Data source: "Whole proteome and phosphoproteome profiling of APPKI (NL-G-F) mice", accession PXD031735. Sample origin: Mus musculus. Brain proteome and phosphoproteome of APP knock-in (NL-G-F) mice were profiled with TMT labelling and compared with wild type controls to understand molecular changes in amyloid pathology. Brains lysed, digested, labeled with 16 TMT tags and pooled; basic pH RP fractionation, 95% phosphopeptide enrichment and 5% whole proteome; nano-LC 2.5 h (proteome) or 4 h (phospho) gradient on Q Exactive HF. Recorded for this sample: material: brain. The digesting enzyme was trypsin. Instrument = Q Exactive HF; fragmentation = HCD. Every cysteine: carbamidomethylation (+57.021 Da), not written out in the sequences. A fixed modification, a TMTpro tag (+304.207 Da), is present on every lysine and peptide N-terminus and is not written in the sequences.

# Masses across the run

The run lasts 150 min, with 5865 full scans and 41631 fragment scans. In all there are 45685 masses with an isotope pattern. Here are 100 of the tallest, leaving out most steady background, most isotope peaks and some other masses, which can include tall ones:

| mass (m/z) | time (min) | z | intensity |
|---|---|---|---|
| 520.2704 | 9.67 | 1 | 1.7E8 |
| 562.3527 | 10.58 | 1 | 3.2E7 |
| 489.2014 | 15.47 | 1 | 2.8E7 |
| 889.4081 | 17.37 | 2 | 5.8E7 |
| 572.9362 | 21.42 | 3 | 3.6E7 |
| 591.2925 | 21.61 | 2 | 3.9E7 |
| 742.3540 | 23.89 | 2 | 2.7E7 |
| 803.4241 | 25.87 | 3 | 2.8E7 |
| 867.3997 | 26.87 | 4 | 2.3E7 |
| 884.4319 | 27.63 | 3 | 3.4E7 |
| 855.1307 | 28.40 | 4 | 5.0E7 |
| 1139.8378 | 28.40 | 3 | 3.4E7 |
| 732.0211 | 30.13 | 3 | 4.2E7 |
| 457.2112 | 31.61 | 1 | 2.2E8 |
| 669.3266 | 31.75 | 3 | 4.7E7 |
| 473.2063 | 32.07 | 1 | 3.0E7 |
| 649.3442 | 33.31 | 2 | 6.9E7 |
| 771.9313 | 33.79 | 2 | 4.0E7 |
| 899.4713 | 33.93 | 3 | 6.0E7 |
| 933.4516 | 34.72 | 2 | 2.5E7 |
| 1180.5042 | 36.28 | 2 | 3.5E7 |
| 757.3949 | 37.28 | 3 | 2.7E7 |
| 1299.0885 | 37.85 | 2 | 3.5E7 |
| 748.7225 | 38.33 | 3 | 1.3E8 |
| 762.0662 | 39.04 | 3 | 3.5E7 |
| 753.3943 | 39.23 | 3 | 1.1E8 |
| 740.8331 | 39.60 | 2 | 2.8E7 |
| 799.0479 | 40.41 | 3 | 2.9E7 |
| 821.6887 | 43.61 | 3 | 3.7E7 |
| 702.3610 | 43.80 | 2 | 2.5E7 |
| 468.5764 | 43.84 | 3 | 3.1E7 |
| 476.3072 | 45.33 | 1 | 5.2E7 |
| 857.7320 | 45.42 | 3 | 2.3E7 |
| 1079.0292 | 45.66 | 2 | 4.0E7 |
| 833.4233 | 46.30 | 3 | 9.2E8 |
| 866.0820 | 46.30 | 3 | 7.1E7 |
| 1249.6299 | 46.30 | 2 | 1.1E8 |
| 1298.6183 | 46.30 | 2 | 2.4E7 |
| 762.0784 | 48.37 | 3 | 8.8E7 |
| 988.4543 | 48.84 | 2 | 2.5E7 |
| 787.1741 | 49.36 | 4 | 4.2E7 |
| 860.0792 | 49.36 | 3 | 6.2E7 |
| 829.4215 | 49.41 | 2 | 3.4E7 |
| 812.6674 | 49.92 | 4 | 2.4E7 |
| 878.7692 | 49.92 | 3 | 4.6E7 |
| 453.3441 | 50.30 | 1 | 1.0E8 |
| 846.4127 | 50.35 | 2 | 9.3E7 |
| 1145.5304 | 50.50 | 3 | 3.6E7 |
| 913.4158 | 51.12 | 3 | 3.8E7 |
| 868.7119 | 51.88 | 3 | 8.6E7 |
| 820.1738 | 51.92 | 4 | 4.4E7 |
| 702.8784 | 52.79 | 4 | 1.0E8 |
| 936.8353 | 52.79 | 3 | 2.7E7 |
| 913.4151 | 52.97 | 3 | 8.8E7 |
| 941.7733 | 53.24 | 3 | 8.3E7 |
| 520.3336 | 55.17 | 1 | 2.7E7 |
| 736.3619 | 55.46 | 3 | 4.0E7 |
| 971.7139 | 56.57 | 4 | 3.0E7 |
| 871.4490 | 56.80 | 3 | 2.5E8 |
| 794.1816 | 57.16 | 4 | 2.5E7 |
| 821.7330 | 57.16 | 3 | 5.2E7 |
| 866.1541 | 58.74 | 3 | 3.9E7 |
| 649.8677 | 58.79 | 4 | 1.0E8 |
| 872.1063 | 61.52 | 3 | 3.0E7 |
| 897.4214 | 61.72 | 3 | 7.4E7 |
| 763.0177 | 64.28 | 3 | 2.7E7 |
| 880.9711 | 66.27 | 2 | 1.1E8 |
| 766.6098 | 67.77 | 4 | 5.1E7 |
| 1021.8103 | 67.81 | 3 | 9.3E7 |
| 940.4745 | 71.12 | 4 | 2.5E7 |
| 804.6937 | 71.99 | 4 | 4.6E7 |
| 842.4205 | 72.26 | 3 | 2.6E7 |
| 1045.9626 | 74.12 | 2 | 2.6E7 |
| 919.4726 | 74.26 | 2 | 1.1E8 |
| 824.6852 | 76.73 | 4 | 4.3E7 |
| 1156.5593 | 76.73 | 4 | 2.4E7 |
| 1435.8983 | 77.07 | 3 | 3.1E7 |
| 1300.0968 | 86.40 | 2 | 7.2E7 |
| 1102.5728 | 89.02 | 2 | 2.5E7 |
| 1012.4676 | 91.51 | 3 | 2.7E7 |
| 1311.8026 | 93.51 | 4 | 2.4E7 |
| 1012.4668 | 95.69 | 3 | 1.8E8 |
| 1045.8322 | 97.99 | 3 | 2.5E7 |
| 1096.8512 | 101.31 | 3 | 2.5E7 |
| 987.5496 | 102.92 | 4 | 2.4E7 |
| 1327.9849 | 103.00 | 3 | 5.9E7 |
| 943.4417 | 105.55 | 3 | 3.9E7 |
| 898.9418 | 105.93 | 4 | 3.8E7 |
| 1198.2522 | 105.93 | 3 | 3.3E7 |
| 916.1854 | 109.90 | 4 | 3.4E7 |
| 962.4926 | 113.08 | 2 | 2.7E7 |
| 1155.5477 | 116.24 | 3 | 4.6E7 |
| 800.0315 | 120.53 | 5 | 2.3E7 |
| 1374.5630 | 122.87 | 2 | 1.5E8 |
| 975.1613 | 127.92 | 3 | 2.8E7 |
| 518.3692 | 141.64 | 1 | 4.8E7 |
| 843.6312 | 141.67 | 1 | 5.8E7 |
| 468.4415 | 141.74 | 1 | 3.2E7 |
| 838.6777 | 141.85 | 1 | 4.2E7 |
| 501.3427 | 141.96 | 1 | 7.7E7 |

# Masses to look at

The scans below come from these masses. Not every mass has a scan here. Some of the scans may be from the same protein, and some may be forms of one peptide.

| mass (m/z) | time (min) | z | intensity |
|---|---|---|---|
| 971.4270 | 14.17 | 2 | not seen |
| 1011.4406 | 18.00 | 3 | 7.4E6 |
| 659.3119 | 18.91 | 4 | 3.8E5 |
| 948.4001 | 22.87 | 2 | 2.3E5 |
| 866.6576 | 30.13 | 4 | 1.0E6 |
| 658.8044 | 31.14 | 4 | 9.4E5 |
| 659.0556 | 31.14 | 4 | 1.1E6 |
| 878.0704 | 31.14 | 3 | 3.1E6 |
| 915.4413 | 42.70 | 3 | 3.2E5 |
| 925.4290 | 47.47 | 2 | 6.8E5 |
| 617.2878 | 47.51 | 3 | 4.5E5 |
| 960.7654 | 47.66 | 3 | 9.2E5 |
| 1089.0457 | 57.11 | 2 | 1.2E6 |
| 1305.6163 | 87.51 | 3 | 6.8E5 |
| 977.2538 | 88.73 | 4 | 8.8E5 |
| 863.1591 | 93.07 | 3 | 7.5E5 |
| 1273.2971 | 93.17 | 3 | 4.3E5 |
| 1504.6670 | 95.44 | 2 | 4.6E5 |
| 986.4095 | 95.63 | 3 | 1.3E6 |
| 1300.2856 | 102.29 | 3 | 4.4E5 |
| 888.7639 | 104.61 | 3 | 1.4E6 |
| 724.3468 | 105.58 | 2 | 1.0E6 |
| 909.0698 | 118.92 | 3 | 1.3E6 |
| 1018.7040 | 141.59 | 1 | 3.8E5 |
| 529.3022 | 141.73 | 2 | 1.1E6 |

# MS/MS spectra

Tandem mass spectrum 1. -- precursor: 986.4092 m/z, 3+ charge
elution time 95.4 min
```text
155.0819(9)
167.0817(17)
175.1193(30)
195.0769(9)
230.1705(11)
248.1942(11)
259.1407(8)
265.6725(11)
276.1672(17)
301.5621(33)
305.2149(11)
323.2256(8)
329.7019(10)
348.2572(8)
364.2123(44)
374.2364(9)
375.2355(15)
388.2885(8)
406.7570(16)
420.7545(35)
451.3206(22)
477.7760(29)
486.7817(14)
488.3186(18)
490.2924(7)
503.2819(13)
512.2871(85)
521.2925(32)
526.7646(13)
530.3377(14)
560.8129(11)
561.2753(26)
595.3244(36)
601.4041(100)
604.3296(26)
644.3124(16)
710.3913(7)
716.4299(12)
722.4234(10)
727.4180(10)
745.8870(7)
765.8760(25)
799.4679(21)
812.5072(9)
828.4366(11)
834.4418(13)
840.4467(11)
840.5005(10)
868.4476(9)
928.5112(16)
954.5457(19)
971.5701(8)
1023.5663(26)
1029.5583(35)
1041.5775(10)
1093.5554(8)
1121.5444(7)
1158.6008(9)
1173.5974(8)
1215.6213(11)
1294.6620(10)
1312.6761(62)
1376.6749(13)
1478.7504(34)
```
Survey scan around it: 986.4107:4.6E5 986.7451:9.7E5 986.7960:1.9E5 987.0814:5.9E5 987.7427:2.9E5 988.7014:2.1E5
Peptide call: S[+79.9663]RQS[+79.9663]LNS[+79.9663]PS[+79.9663]PGETEM[+15.9949]DLLVTR
ID confidence: firm
Runners-up: -
From: RIKEN cDNA D430041D05 gene (D430041D05Rik, A0A2R8VKG2)
Peak labels:
175.1193,y1+
259.1407,y2-NH3+
265.6725,b2-H3PO4++
276.1672,y2+
305.2149,intact tag
329.7019,b3-H3PO4++
375.2355,y3+
488.3186,y4+
526.7646,b6-H3PO4++
530.3377,b2-H3PO4+
601.4041,y5+
716.4299,y6+
799.4679,y7-CH4SO+
928.5112,y8-CH4SO+
1029.5583,y9-CH4SO+
1093.5554,y9+
1158.6008,y10-CH4SO+
1215.6213,y11-CH4SO+
1312.6761,y12-CH4SO+
1376.6749,y12+

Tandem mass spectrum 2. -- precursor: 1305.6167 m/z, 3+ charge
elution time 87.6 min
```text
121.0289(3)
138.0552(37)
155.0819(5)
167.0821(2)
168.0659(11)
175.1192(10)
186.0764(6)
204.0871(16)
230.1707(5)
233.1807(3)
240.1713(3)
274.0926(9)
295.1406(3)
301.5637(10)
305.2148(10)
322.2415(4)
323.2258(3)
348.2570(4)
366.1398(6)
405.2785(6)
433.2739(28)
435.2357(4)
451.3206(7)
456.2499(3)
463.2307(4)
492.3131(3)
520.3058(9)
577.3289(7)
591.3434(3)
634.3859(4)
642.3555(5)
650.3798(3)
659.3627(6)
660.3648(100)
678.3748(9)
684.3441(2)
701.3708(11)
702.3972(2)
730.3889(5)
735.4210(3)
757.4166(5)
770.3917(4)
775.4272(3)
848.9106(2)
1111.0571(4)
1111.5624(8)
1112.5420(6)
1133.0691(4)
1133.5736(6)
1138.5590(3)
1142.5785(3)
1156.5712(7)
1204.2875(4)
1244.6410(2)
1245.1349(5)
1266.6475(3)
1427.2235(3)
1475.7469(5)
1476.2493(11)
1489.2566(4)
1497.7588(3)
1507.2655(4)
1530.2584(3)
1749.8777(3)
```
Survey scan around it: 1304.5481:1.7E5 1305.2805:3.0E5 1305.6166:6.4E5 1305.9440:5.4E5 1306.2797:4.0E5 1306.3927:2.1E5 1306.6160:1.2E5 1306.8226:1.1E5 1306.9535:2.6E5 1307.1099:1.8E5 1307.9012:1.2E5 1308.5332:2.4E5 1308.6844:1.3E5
Peptide call: QSGTPPGM[+15.9949]GAPGIPGAS[+79.9663]IVGGAGGREPSTTS[+79.9663]GGGQLNR via the M+1 peak
ID confidence: speculative
Runners-up: QSGT[+79.9663]PPGM[+15.9949]GAPGIPGASIVGGAGGREPSTTS[+79.9663]GGGQLNR via the M+1 peak - speculative
From: RAB11-binding protein RELCH (Relch, Q148V7), if the peptide is right
Peak labels, assuming the first:
155.0819,PG internal
175.1192,y1+
305.2148,intact tag
405.2785,a1+
433.2739,b1+
492.3131,a2+
520.3058,b2+
577.3289,b3+
650.3798,a4+
660.3648,b4-H2O+
678.3748,b4+
684.3441,y7-NH3+
701.3708,y7+
757.4166,b5-H2O+
770.3917,y8-H3PO4+
775.4272,b5+
1156.5712,y12-H3PO4+

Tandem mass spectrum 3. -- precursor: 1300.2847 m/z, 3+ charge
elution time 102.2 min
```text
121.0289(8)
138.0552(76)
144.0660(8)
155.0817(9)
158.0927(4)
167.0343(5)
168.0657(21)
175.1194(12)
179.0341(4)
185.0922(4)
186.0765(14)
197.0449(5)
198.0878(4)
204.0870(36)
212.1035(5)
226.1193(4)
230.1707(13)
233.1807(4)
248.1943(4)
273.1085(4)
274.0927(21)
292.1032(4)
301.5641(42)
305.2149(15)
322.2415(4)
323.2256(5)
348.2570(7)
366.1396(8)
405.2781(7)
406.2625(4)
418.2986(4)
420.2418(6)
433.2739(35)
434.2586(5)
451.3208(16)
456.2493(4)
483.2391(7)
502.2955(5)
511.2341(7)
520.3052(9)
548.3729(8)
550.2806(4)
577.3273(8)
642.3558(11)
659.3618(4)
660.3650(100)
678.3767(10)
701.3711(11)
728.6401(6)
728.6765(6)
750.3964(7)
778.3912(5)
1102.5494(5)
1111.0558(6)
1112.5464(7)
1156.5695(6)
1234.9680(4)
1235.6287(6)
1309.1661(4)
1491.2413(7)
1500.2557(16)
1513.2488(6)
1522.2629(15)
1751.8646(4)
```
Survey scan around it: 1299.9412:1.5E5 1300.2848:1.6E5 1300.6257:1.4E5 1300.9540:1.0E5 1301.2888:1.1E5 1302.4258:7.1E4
Peptide call: QSGT[+79.9663]PPGMGAPGIPGASIVGGAGGREPSTTS[+79.9663]GGGQLNR via the M+1 peak
ID confidence: speculative
Runners-up: QSGT[+79.9663]PPGMGAPGIPGASIVGGAGGREPS[+79.9663]TTSGGGQLNR via the M+1 peak - speculative; QSGT[+79.9663]PPGMGAPGIPGASIVGGAGGREPST[+79.9663]TSGGGQLNR via the M+1 peak - speculative; QSGT[+79.9663]PPGMGAPGIPGASIVGGAGGREPSTT[+79.9663]SGGGQLNR via the M+1 peak - speculative
From: RAB11-binding protein RELCH (Relch, Q148V7), if the peptide is right
Peak labels, assuming the first:
158.0927,y1-NH3+
175.1194,y1+
226.1193,GAP internal
305.2149,intact tag
405.2781,a1+
433.2739,b1+
502.2955,b2-H2O+
511.2341,PPGMGA internal
520.3052,b2+
577.3273,b3+
660.3650,b4-H3PO4+
701.3711,y7+
778.3912,y16-H3PO4++
1156.5695,y12-H3PO4+

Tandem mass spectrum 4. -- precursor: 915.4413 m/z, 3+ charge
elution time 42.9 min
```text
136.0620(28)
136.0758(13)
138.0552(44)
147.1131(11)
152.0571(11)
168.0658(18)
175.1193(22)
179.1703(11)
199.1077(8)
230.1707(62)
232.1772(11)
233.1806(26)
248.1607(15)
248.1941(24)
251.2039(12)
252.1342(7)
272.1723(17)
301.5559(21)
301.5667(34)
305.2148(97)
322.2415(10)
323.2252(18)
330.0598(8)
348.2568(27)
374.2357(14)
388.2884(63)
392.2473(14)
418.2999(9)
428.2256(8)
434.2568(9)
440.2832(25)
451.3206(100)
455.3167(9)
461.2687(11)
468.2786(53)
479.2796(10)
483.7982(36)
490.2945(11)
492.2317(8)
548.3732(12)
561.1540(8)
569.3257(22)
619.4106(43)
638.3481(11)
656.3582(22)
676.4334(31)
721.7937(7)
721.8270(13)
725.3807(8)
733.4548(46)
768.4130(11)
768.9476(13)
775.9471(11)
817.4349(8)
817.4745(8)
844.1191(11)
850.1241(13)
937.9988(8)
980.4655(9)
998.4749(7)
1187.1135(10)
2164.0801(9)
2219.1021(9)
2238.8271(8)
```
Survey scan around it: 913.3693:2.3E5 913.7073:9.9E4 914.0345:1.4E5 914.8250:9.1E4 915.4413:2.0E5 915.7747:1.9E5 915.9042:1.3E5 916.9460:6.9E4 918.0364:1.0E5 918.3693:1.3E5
Peptide call: YTSS[+79.9663]SADS[+79.9663]EEGKGPQK via the M+1 peak
ID confidence: tentative
Runners-up: YTSSS[+79.9663]ADS[+79.9663]EEGKGPQK via the M+1 peak - tentative
From: Teneurin-4 (Tenm4, Q3UHK6)
Peak labels, assuming the first:
136.0758,imm. Y
305.2148,intact tag
440.2832,a1+
451.3206,y1+
468.2786,b1+
569.3257,b2+
638.3481,b3-H2O+
656.3582,b3+
676.4334,y3+
725.3807,b4-H3PO4+
733.4548,y4+
998.4749,b7-H3PO4+

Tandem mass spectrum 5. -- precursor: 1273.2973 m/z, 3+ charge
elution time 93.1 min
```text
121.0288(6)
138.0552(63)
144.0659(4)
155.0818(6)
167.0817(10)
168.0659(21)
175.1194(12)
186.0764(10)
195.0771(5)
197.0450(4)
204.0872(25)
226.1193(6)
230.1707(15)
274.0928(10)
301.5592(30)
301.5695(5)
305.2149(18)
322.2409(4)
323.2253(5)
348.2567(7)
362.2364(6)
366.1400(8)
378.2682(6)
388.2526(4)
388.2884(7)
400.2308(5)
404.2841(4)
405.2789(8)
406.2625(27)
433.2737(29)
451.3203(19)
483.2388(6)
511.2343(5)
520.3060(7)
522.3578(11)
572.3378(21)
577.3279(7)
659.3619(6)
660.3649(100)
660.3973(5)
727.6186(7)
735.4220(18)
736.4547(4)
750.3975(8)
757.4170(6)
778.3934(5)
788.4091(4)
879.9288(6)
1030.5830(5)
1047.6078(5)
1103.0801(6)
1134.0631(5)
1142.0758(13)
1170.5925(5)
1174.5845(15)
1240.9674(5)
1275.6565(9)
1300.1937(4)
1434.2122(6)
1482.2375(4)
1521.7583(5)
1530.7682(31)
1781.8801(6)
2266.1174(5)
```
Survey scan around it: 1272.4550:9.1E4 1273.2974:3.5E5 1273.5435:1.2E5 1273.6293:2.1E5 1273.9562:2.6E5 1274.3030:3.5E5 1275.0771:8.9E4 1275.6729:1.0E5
Peptide call: QSGT[+79.9663]PPGMGAPGIPGASIVGGAGGREPSTTSGGGQLNR
ID confidence: good
Runners-up: -
From: RAB11-binding protein RELCH (Relch, Q148V7)
Peak labels:
175.1194,y1+
226.1193,GAP internal
305.2149,intact tag
405.2789,a1+
433.2737,b1+
511.2343,PPGMGA internal
520.3060,b2+
577.3279,b3+
660.3649,b4-H3PO4+
757.4170,b5-H3PO4+
788.4091,y8+
879.9288,y19++
1142.0758,y25++
1170.5925,b10-H3PO4+
1174.5845,y12+
1275.6565,y28++
1482.2375,y33++
1521.7583,y34-H2O++
1530.7682,y34++
2266.1174,y25-NH3+

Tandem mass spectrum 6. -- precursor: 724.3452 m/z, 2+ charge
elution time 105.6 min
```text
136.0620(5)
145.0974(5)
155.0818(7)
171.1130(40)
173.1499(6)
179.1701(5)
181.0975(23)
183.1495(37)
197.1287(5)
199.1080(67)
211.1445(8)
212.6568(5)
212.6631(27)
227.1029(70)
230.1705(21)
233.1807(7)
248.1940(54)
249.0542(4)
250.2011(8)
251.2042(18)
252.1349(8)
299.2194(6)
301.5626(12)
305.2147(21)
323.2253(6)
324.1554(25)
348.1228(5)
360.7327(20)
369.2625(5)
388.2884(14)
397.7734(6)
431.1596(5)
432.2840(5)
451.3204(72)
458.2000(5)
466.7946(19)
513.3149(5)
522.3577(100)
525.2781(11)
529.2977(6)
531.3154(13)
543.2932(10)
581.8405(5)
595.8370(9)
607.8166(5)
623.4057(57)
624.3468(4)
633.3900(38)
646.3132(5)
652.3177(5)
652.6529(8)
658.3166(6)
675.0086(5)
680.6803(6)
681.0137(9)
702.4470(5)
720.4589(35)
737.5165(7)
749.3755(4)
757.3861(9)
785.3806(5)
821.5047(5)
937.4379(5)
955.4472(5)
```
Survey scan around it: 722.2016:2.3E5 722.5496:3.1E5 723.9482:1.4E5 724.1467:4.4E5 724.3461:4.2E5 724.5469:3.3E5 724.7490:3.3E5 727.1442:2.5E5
Peptide call: unknown

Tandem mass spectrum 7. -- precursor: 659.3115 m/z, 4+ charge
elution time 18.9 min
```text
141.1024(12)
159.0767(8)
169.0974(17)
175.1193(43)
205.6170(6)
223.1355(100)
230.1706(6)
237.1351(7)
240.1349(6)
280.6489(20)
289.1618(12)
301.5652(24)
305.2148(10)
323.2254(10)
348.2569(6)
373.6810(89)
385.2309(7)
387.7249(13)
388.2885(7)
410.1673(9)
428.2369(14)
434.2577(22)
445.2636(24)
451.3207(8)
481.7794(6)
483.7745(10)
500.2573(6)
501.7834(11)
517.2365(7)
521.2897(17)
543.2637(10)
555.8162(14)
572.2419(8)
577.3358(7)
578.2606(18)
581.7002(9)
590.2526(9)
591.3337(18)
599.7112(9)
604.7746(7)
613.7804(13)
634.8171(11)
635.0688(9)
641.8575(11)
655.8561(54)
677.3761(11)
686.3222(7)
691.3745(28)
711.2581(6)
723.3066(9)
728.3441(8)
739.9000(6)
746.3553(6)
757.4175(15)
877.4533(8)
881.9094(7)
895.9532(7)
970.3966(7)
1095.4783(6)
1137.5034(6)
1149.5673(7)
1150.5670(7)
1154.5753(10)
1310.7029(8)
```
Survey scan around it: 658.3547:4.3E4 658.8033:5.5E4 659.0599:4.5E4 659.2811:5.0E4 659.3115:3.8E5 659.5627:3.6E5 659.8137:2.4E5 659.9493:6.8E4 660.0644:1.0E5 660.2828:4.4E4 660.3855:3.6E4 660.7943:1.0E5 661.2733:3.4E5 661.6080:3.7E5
Peptide call: ESPRPPAAAEAPAGS[+79.9663]DGEDGGRR
ID confidence: firm
Runners-up: -
From: La-related protein 1 (Larp1, Q6ZQ58)
Peak labels:
141.1024,PA-CO internal
169.0974,PA internal
175.1193,y1+
223.1355,y4++
240.1349,PAA internal
280.6489,y5++
305.2148,intact tag
373.6810,y7++
387.7249,b4++
428.2369,y4-NH3+
434.2577,b1+
445.2636,y4+
521.2897,b2+
543.2637,y5-NH3+
555.8162,b8++
578.2606,y12-H3PO4++
591.3337,b9++
613.7804,y13-H3PO4++
634.8171,precursor-H3PO4++++
635.0688,precursor-H3PO4++++ M+1
655.8561,b10++
691.3745,b11++
728.3441,y7-H2O+
739.9000,b12++
746.3553,y7+
757.4175,b4-NH3+
881.9094,y19-H3PO4++
895.9532,b16-H3PO4++
1310.7029,b10+

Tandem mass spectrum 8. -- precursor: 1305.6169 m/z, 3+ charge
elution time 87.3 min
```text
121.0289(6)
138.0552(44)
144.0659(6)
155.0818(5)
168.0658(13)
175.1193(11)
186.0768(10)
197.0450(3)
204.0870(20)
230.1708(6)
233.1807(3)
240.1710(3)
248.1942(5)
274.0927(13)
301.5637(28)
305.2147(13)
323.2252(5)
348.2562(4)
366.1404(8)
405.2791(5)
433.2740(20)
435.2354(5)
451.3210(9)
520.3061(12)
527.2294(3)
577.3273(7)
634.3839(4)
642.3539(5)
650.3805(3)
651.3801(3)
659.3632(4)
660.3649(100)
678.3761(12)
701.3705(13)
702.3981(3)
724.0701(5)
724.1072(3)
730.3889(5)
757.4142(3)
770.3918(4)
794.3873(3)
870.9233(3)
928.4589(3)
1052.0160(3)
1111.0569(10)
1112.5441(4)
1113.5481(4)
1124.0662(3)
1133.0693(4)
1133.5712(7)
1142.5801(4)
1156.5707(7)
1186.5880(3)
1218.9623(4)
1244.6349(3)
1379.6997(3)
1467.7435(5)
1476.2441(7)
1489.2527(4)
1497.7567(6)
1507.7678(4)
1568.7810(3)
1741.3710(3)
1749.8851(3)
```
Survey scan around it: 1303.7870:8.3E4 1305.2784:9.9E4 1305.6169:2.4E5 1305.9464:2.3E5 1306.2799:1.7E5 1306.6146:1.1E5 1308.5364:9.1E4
Peptide call: QSGT[+79.9663]PPGM[+15.9949]GAPGIPGASIVGGAGGREPSTTS[+79.9663]GGGQLNR via the M+1 peak
ID confidence: tentative
Runners-up: QSGTPPGM[+15.9949]GAPGIPGAS[+79.9663]IVGGAGGREPSTTS[+79.9663]GGGQLNR via the M+1 peak - speculative
From: RAB11-binding protein RELCH (Relch, Q148V7), if the peptide is right
Peak labels, assuming the first:
175.1193,y1+
305.2147,intact tag
405.2791,a1+
433.2740,b1+
520.3061,b2+
527.2294,PPGM[+15.9949]GA internal
577.3273,b3+
660.3649,b4-H3PO4+
701.3705,y7+
757.4142,b5-H3PO4+
770.3918,y8-H3PO4+
870.9233,y19-H3PO4++
1133.0693,y25-H3PO4++
1133.5712,y25-H3PO4++ M+1
1156.5707,y12-H3PO4+
1186.5880,b10-H3PO4+

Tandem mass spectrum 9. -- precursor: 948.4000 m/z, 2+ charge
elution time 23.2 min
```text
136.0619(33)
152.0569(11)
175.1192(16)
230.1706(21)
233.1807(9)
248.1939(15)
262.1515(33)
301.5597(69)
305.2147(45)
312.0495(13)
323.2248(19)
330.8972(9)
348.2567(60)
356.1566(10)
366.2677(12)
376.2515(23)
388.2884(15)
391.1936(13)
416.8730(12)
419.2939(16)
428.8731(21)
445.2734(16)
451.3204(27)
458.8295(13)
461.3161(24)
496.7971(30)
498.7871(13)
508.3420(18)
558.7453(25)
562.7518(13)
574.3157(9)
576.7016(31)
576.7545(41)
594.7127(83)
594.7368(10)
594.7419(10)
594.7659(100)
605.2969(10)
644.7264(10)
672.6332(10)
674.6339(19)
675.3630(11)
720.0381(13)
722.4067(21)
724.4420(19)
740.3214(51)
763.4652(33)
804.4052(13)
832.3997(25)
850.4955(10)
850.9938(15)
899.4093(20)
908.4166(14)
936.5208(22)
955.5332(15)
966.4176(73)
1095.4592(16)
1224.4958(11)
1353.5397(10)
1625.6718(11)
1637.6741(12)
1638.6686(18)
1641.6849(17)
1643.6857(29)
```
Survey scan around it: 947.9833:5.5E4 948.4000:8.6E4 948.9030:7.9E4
Peptide call: AS[+79.9663]EEEPEYGEESR
ID confidence: firm
Runners-up: -
From: Secretogranin-1 (Chgb, P16014)
Peak labels:
175.1192,y1+
262.1515,y2+
305.2147,intact tag
348.2567,a1+
376.2515,b1+
391.1936,y3+
445.2734,b2-H3PO4+
574.3157,b3-H3PO4+
740.3214,y6+
832.3997,b5-H3PO4+
899.4093,precursor-H3PO4++
966.4176,y8+
1095.4592,y9+
1224.4958,y10+
1353.5397,y11+

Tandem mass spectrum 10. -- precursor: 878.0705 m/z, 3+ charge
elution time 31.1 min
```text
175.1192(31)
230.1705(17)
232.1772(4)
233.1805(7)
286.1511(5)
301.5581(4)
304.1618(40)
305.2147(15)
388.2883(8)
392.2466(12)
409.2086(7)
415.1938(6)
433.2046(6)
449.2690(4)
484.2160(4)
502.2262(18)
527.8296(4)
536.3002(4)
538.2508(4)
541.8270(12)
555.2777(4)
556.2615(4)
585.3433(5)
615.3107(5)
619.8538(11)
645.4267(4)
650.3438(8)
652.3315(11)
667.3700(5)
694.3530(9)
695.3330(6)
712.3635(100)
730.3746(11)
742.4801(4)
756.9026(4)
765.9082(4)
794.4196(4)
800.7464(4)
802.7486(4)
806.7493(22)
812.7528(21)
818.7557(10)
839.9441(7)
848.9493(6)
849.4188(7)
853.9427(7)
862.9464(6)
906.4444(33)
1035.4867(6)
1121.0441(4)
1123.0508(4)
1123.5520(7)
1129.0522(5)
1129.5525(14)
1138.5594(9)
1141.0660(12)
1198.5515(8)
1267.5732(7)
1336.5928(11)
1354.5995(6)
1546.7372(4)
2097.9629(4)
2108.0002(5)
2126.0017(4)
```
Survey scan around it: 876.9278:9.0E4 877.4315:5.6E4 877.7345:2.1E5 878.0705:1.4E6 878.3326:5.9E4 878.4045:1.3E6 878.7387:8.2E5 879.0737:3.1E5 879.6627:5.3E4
Peptide call: SGSNKSS[+79.9663]YEGHPLS[+79.9663]EER
ID confidence: good
Runners-up: SGSNKS[+79.9663]SYEGHPLS[+79.9663]EER - speculative
From: Secretogranin-1 (Chgb, P16014)
Peak labels, assuming the first:
175.1192,y1+
286.1511,y2-H2O+
304.1618,y2+
305.2147,intact tag
392.2466,b1+
415.1938,y3-H2O+
433.2046,y3+
449.2690,b2+
502.2262,y4-H3PO4+
536.3002,b3+
541.8270,b5++
585.3433,b6++
615.3107,y5-H3PO4+
619.8538,b7-H3PO4++
650.3438,b4+
712.3635,y6-H3PO4+
765.9082,b9-H3PO4++
794.4196,b10-H3PO4++
849.4188,y7-H3PO4+
862.9464,b11-H3PO4++
906.4444,y8-H3PO4+
1035.4867,y9-H3PO4+
1198.5515,y10-H3PO4+

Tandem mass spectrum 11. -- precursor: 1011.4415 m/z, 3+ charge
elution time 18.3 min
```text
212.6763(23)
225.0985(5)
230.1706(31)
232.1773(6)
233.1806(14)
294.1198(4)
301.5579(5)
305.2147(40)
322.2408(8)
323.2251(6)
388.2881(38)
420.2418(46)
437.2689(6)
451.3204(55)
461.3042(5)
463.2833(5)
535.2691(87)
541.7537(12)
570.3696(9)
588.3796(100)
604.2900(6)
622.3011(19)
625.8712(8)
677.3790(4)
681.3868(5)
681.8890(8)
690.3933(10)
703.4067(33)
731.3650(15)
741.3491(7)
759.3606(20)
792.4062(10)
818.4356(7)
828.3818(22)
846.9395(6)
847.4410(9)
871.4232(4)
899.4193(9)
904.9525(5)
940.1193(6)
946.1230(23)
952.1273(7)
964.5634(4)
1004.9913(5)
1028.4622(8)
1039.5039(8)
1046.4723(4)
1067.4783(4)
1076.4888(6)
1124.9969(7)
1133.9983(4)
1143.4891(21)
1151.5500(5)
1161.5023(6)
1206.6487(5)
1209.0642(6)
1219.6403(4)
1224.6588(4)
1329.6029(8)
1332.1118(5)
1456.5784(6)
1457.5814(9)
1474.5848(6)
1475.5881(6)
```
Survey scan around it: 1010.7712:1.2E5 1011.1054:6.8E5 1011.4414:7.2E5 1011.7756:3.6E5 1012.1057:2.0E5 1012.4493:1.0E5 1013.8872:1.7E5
Peptide call: DDSHS[+79.9663]AEDS[+79.9663]EDEKDDHK via the M+1 peak
ID confidence: firm
Runners-up: -
From: Nuclear ubiquitous casein and cyclin-dependent kinase substrate 1 (Nucks1, Q80XU3)
Peak labels:
225.0985,SH internal
305.2147,intact tag
420.2418,b1+
451.3204,y1+
535.2691,b2+
570.3696,y2-H2O+
588.3796,y2+
604.2900,b3-H2O+
622.3011,b3+
625.8712,y5++
677.3790,DEK internal
681.3868,y6-H2O++
681.8890,y6-H2O++ M+1
690.3933,y6++
703.4067,y3+
731.3650,a4+
741.3491,b4-H2O+
759.3606,b4+
792.4062,DEKD internal
818.4356,y4+
828.3818,b5-H3PO4+
846.9395,y9-H3PO4++
847.4410,y9-H3PO4++ M+1
899.4193,b6-H3PO4+
1028.4622,b7-H3PO4+
1143.4891,b8-H3PO4+

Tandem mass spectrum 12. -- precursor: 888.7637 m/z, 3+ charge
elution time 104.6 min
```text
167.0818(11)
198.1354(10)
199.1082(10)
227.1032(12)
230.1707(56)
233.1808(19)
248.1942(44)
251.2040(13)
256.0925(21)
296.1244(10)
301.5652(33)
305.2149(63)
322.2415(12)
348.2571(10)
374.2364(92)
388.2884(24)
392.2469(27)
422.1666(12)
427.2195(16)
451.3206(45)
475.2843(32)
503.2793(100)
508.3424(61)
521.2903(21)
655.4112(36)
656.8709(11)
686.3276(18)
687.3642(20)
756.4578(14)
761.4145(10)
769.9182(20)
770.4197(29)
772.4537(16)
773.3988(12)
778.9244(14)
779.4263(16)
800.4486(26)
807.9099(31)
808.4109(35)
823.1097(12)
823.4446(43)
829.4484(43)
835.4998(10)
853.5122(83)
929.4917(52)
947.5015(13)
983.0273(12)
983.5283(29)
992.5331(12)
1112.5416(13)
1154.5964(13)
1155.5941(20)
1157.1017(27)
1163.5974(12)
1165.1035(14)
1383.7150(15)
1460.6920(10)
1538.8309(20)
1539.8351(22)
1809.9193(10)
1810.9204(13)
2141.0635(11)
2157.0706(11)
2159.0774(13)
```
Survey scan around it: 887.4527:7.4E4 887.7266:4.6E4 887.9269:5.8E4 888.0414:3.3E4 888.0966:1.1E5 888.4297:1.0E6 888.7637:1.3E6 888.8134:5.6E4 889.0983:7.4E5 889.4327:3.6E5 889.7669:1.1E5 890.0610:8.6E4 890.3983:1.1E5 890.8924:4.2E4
Peptide call: SEPS[+79.9663]LEPESFRS[+79.9663]PTFGK via the M+1 peak
ID confidence: good
Runners-up: -
From: Palmitoyltransferase ZDHHC5 (Zdhhc5, Q8VDZ4)
Peak labels:
305.2149,intact tag
392.2469,b1+
451.3206,y1+
503.2793,b2-H2O+
508.3424,y2+
521.2903,b2+
655.4112,y3+
656.8709,y9-H3PO4++
687.3642,b4-H3PO4+
756.4578,y4+
769.9182,y11-H3PO4++
770.4197,y11-H3PO4++ M+1
773.3988,b11-H3PO4++
800.4486,b5-H3PO4+
835.4998,y5-H2O+
853.5122,y5+
929.4917,b6-H3PO4+
1155.5941,b8-H3PO4+
1538.8309,y11-H3PO4+
1539.8351,y11-H3PO4+ M+1

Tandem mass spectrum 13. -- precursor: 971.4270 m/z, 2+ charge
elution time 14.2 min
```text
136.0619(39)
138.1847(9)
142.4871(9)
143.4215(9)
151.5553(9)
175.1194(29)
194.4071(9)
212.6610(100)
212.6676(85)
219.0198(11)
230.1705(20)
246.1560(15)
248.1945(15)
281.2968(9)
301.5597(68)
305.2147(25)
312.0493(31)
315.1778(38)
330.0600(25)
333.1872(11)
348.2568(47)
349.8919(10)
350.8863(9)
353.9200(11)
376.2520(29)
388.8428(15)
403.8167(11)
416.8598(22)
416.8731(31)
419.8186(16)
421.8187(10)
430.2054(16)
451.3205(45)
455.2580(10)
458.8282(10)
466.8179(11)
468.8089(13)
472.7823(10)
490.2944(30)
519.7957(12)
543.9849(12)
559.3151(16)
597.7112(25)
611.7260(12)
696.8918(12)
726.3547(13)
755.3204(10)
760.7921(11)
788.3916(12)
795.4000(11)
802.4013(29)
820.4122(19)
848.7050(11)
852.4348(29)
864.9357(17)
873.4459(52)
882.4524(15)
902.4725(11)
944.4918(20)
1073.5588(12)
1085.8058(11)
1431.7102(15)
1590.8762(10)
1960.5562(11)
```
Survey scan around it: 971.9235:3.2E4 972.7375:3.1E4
Peptide call: ANS[+79.9663]QDSLASRDS[+79.9663]AR
ID confidence: good
Runners-up: ANSQDS[+79.9663]LASRDS[+79.9663]AR - speculative
From: Microtubule-associated protein 1S (Map1s, Q8C052)
Peak labels, assuming the first:
175.1194,y1+
246.1560,y2+
305.2147,intact tag
315.1778,y3-H3PO4+
348.2568,a1+
376.2520,b1+
430.2054,y4-H3PO4+
490.2944,b2+
559.3151,b3-H3PO4+
802.4013,b5-H3PO4+
944.4918,y9-H3PO4+
1073.5588,b8-H3PO4+
1431.7102,b11-H3PO4+

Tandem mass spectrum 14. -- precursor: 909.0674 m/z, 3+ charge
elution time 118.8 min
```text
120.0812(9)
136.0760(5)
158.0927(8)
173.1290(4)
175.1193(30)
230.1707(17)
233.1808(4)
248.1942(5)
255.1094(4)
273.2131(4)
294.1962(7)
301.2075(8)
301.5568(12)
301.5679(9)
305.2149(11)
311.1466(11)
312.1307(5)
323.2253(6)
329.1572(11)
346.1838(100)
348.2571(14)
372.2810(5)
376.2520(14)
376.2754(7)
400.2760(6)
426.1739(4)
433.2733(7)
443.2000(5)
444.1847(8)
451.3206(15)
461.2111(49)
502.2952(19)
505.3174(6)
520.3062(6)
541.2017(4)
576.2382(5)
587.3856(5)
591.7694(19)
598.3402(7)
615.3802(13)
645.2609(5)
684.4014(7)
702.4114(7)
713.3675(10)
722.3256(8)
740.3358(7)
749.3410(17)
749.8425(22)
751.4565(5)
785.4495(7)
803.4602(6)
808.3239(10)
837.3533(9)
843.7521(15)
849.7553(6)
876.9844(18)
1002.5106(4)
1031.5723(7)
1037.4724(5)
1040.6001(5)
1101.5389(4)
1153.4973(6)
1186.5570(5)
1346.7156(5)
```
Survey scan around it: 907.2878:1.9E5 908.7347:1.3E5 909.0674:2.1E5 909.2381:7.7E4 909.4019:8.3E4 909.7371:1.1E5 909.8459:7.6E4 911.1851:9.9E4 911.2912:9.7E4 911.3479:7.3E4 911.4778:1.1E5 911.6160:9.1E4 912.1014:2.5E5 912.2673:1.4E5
Peptide call: AGS[+79.9663]ISTLDSLDFARYS[+79.9663]DDGNR via the M+1 peak
ID confidence: tentative
Runners-up: AGSIS[+79.9663]TLDSLDFARYS[+79.9663]DDGNR via the M+1 peak - tentative; AGSIST[+79.9663]LDSLDFARYS[+79.9663]DDGNR via the M+1 peak - speculative
From: RAB11-binding protein RELCH (Relch, Q148V7)
Peak labels, assuming the first:
120.0812,imm. F
136.0760,imm. Y
158.0927,y1-NH3+
175.1193,y1+
305.2149,intact tag
329.1572,y3-NH3+
346.1838,y3+
348.2571,a1+
376.2520,b1+
433.2733,b2+
443.2000,y4-H2O+
444.1847,y4-NH3+
461.2111,y4+
502.2952,b3-H3PO4+
576.2382,y5+
591.7694,y10-H3PO4++
615.3802,b4-H3PO4+
645.2609,y6-H3PO4+
702.4114,b5-H3PO4+
749.3410,y13-H3PO4++
749.8425,y13-H3PO4++ M+1
803.4602,b6-H3PO4+
808.3239,y7-H3PO4+
1031.5723,b8-H3PO4+
1346.7156,b11-H3PO4+

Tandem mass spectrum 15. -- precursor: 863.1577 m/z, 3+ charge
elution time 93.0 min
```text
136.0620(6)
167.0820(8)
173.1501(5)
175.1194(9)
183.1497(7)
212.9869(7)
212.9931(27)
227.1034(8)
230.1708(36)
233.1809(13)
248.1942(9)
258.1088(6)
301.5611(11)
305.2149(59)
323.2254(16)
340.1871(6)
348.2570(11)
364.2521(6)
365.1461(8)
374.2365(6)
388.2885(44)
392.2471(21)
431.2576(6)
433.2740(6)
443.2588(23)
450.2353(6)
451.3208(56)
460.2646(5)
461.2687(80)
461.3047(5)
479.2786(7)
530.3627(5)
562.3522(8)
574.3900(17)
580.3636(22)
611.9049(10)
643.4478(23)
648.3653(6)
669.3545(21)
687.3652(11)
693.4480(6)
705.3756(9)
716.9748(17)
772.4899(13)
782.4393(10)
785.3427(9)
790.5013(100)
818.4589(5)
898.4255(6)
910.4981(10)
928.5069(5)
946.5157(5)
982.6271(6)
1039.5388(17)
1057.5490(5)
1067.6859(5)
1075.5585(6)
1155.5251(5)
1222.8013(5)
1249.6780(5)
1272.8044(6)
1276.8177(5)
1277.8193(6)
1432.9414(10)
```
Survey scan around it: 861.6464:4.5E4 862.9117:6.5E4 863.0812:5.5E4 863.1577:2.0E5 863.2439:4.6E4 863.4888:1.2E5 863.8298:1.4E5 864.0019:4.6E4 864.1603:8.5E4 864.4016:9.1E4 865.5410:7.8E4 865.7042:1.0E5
Peptide call: SS[+79.9663]PEIQEPIKPLEK
ID confidence: firm
Runners-up: -
From: RAB11-binding protein RELCH (Relch, Q148V7)
Peak labels:
227.1034,PE internal
258.1088,QE internal
305.2149,intact tag
340.1871,PEI internal
364.2521,a1+
392.2471,b1+
451.3208,y1+
461.2687,b2-H3PO4+
530.3627,KP internal
562.3522,y2-H2O+
580.3636,y2+
611.9049,y5++
643.4478,PIK internal
687.3652,b4-H3PO4+
693.4480,y3+
716.9748,y7++
772.4899,y4-H2O+
785.3427,b4+
790.5013,y4+
898.4255,b5+
928.5069,b6-H3PO4+
982.6271,PIKPLE internal
1057.5490,b7-H3PO4+
1155.5251,b7+
1222.8013,y5+
1432.9414,y7+

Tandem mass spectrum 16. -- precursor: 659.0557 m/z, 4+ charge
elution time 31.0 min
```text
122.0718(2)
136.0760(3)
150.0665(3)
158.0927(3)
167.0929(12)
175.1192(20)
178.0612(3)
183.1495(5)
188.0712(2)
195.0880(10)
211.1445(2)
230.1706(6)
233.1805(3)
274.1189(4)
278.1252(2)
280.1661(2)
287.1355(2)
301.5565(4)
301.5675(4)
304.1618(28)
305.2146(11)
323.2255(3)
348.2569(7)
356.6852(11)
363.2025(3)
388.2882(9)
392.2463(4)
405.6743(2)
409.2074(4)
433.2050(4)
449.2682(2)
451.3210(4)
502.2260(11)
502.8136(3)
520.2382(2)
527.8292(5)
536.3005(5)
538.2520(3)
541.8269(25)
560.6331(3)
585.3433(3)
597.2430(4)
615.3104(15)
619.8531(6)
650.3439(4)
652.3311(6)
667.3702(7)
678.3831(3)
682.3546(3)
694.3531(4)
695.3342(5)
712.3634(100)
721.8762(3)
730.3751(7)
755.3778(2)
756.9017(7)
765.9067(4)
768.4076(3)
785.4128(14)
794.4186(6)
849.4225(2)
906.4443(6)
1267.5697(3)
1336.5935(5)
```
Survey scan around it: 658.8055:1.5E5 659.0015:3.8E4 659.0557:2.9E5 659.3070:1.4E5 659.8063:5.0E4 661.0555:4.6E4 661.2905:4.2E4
Peptide call: SGSNKSS[+79.9663]YEGHPLS[+79.9663]EER via the M+1 peak
ID confidence: good
Runners-up: SGSNKS[+79.9663]SYEGHPLS[+79.9663]EER via the M+1 peak - speculative
From: Secretogranin-1 (Chgb, P16014)
Peak labels, assuming the first:
136.0760,imm. Y
158.0927,y1-NH3+
167.0929,GH-CO internal
175.1192,y1+
183.1495,PL-CO internal
195.0880,GH internal
211.1445,PL internal
287.1355,y2-NH3+
304.1618,y2+
305.2146,intact tag
356.6852,y6-H3PO4++
392.2463,b1+
405.6743,y6++
433.2050,y3+
449.2682,b2+
502.2260,y4-H3PO4+
536.3005,b3+
541.8269,b5++
585.3433,b6++
615.3104,y5-H3PO4+
619.8531,b7-H3PO4++
650.3439,b4+
712.3634,y6-H3PO4+
765.9067,b9-H3PO4++
794.4186,b10-H3PO4++
849.4225,y7-H3PO4+
906.4443,y8-H3PO4+

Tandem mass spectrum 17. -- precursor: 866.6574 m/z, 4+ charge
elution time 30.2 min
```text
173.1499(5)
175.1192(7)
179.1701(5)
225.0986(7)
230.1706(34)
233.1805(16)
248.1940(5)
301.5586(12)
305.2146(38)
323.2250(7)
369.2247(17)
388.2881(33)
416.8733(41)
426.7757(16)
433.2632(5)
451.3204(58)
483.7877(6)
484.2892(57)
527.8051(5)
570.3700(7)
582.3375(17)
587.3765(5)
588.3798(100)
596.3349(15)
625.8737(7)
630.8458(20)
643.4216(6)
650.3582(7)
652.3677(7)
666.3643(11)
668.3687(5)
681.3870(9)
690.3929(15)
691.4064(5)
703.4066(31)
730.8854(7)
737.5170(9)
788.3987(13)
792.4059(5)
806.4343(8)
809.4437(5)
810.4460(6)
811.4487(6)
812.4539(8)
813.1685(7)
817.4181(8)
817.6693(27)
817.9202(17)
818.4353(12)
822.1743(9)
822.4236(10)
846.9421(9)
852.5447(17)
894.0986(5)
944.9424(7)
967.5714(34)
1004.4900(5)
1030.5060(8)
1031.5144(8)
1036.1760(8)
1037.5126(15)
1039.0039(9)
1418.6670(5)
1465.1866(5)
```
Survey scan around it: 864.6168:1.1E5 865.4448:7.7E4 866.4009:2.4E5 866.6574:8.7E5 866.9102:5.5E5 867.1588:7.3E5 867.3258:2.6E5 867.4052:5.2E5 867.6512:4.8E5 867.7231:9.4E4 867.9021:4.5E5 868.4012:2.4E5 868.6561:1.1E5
Peptide call: KDDSHS[+79.9663]AEDS[+79.9663]EDEKDDHK
ID confidence: firm
Runners-up: -
From: Nuclear ubiquitous casein and cyclin-dependent kinase substrate 1 (Nucks1, Q80XU3)
Peak labels:
225.0986,SH internal
305.2146,intact tag
426.7757,b2++
451.3204,y1+
484.2892,b3++
527.8051,b4++
570.3700,y2-H2O+
588.3798,y2+
596.3349,b5++
625.8737,y5++
630.8458,b6-H3PO4++
666.3643,b7-H3PO4++
681.3870,y6-H2O++
690.3929,y6++
703.4066,y3+
730.8854,b8-H3PO4++
737.5170,b1+
788.3987,b9-H3PO4++
792.4059,DEKD internal
818.4353,y4+
846.9421,y9-H3PO4++
852.5447,b2+
967.5714,b3+
1004.4900,y12-H3PO4++

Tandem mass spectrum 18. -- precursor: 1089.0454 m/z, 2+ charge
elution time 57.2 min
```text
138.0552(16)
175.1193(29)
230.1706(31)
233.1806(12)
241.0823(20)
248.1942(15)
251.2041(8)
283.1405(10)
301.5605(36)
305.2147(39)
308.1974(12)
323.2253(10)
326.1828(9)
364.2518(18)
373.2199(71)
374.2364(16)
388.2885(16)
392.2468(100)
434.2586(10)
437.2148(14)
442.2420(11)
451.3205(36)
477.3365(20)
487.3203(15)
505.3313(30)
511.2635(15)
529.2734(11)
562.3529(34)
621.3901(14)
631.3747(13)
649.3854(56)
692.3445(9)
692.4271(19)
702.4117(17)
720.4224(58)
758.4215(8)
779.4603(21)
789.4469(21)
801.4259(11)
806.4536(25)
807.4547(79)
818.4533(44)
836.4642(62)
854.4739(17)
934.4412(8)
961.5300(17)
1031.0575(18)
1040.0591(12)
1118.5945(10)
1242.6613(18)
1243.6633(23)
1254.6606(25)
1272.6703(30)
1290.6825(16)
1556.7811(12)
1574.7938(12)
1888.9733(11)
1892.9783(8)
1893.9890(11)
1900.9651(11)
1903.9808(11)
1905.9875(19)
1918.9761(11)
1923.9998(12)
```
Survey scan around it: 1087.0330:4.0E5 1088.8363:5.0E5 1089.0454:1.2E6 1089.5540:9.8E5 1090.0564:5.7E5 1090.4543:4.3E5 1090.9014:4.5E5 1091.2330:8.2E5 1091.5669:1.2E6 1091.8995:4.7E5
Peptide call: SIGSASPGPGQPPLSS[+79.9663]PTR
ID confidence: good
Runners-up: -
From: Palmitoyltransferase ZDHHC5 (Zdhhc5, Q8VDZ4)
Peak labels:
175.1193,y1+
283.1405,PGQ internal
305.2147,intact tag
308.1974,PPL internal
364.2518,a1+
373.2199,y3+
392.2468,b1+
437.2148,PGPGQ internal
442.2420,y4-H3PO4+
477.3365,a2+
487.3203,b2-H2O+
505.3313,b2+
529.2734,y5-H3PO4+
562.3529,b3+
621.3901,a4+
631.3747,b4-H2O+
649.3854,b4+
692.4271,a5+
702.4117,b5-H2O+
720.4224,b5+
779.4603,a6+
789.4469,b6-H2O+
807.4547,b6+
836.4642,y8-H3PO4+
934.4412,y8+
961.5300,b8+
1040.0591,precursor-H3PO4++
1118.5945,y11-H3PO4+
1243.6633,b11+
1272.6703,y13-H3PO4+
1574.7938,y17-H3PO4+

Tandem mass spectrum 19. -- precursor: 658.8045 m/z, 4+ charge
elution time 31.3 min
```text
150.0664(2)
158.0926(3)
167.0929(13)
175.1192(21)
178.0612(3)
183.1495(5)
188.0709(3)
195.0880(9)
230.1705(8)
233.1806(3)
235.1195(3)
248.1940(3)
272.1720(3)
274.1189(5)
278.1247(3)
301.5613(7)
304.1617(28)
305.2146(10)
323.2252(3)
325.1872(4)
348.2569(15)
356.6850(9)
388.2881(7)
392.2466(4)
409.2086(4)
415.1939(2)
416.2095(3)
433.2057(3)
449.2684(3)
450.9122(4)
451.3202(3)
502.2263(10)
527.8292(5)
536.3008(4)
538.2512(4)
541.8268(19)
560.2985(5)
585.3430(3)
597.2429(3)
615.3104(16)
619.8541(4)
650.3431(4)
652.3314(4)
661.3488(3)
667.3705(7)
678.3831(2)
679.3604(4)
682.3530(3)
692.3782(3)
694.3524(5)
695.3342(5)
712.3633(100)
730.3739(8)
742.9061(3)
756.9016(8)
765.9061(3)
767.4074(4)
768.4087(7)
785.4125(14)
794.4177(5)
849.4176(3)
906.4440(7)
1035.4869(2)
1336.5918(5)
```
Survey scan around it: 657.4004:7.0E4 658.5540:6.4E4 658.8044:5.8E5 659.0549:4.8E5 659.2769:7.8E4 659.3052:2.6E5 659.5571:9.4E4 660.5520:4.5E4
Same neutral mass as scan 10, in a different charge state and at about the same time. The peaks in common include scan 10's b2+, b3+, b4+, b5++, b6++, y1+, y2+ and y3+.
Peptide call: SGSNKSS[+79.9663]YEGHPLS[+79.9663]EER
ID confidence: good
Runners-up: SGSNKS[+79.9663]SYEGHPLS[+79.9663]EER - speculative
From: Secretogranin-1 (Chgb, P16014)
Peak labels, assuming the first:
158.0926,y1-NH3+
167.0929,GH-CO internal
175.1192,y1+
195.0880,GH internal
235.1195,HP internal
304.1617,y2+
305.2146,intact tag
356.6850,y6-H3PO4++
392.2466,b1+
415.1939,y3-H2O+
433.2057,y3+
449.2684,b2+
502.2263,y4-H3PO4+
536.3008,b3+
541.8268,b5++
585.3430,b6++
615.3104,y5-H3PO4+
619.8541,b7-H3PO4++
650.3431,b4+
712.3633,y6-H3PO4+
765.9061,b9-H3PO4++
794.4177,b10-H3PO4++
849.4176,y7-H3PO4+
906.4440,y8-H3PO4+
1035.4869,y9-H3PO4+

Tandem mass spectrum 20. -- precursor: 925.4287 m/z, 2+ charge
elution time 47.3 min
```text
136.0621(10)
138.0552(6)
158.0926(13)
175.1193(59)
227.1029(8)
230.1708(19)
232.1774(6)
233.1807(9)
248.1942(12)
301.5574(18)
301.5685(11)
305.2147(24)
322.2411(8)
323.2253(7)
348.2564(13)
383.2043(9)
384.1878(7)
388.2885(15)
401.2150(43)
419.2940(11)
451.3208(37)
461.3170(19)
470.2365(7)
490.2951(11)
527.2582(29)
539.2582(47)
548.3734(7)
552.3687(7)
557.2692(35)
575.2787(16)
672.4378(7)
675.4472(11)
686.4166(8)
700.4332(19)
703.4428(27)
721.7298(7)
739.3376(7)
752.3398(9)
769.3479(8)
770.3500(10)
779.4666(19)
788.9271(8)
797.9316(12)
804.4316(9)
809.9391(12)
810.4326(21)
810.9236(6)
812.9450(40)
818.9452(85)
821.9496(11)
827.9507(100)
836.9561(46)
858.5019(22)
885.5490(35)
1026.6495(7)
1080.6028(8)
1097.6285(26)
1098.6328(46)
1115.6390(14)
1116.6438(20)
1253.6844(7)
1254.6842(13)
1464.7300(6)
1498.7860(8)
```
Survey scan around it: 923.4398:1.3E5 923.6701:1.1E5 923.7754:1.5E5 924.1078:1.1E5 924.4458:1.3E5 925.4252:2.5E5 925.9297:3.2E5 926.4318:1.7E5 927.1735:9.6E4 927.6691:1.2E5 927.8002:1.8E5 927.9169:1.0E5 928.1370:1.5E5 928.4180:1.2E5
Peptide call: RLEIS[+79.9663]PDSS[+79.9663]PER
ID confidence: good
Runners-up: -
From: Plakophilin-2 (Pkp2, Q9CQ73)
Peak labels:
158.0926,y1-NH3+
175.1193,y1+
305.2147,intact tag
383.2043,y3-H2O+
384.1878,y3-NH3+
401.2150,y3+
461.3170,b1+
470.2365,y4-H3PO4+
557.2692,y5-H3PO4+
675.4472,a3+
686.4166,b3-NH3+
703.4428,b3+
769.3479,y7-H3PO4+
885.5490,b5-H3PO4+
1097.6285,b7-H3PO4+

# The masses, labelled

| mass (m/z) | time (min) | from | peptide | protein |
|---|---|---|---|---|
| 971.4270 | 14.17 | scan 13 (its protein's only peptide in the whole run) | ANS[+79.9663]QDSLASRDS[+79.9663]AR (site uncertain) | Map1s (rests on one peptide) |
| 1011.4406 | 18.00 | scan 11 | DDSHS[+79.9663]AEDS[+79.9663]EDEKDDHK via the M+1 peak | Nucks1 |
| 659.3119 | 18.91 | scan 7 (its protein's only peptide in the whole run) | ESPRPPAAAEAPAGS[+79.9663]DGEDGGRR | Larp1 (rests on one peptide) |
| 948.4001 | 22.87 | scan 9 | AS[+79.9663]EEEPEYGEESR | Chgb |
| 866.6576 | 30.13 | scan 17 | KDDSHS[+79.9663]AEDS[+79.9663]EDEKDDHK | Nucks1 |
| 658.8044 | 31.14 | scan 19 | SGSNKSS[+79.9663]YEGHPLS[+79.9663]EER (site uncertain) | Chgb |
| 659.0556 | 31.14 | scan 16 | SGSNKSS[+79.9663]YEGHPLS[+79.9663]EER via the M+1 peak (site uncertain) | Chgb |
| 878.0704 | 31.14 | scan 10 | SGSNKSS[+79.9663]YEGHPLS[+79.9663]EER (site uncertain) | Chgb |
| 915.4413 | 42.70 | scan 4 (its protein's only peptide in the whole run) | YTSS[+79.9663]SADS[+79.9663]EEGKGPQK via the M+1 peak (site uncertain) | Tenm4 (rests on one peptide) |
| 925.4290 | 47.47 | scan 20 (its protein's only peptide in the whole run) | RLEIS[+79.9663]PDSS[+79.9663]PER | Pkp2 (rests on one peptide) |
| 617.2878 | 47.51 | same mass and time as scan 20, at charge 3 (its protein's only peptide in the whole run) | RLEIS[+79.9663]PDSS[+79.9663]PER | Pkp2 (rests on one peptide) |
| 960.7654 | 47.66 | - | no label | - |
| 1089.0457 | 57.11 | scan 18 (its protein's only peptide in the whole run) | SIGSASPGPGQPPLSS[+79.9663]PTR | Zdhhc5 (rests on one peptide) |
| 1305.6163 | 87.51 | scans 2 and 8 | QSGT[+79.9663]PPGM[+15.9949]GAPGIPGASIVGGAGGREPSTTS[+79.9663]GGGQLNR via the M+1 peak (uncertain) | Relch, if the peptide is right |
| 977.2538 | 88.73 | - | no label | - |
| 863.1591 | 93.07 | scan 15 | SS[+79.9663]PEIQEPIKPLEK | Relch |
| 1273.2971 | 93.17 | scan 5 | QSGT[+79.9663]PPGMGAPGIPGASIVGGAGGREPSTTSGGGQLNR | Relch |
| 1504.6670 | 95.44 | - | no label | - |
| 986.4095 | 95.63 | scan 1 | S[+79.9663]RQS[+79.9663]LNS[+79.9663]PS[+79.9663]PGETEM[+15.9949]DLLVTR | RIKEN cDNA D430041D05 gene (A0A2R8VKG2) |
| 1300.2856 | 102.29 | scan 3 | QSGT[+79.9663]PPGMGAPGIPGASIVGGAGGREPSTTS[+79.9663]GGGQLNR via the M+1 peak (only a guess) | Relch, if the peptide is right |
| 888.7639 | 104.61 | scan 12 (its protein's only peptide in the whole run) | SEPS[+79.9663]LEPESFRS[+79.9663]PTFGK via the M+1 peak | Zdhhc5 (rests on one peptide) |
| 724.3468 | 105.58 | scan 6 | no label | - |
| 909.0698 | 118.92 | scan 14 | AGS[+79.9663]ISTLDSLDFARYS[+79.9663]DDGNR via the M+1 peak (site uncertain) | Relch |
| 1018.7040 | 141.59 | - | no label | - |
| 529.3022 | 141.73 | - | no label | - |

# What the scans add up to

- Scans 5, 14 and 15: 3 peptides of RAB11-binding protein RELCH (Relch, Q148V7). These scans cover residues 140-198 and 243-256 of its 1216 residues. Scans 2, 3 and 8 may belong here too.
- Scans 9, 10, 16 and 19: 2 peptides of Secretogranin-1 (Chgb, P16014). These scans cover residues 295-311 and 341-353 of its 677 residues.
- Scans 11 and 17: 2 peptides of Nuclear ubiquitous casein and cyclin-dependent kinase substrate 1 (Nucks1, Q80XU3). These scans cover residues 70-87 of its 234 residues.
- Scans 12 and 18: 2 peptides of Palmitoyltransferase ZDHHC5 (Zdhhc5, Q8VDZ4). These scans cover residues 398-414 and 679-697 of its 715 residues.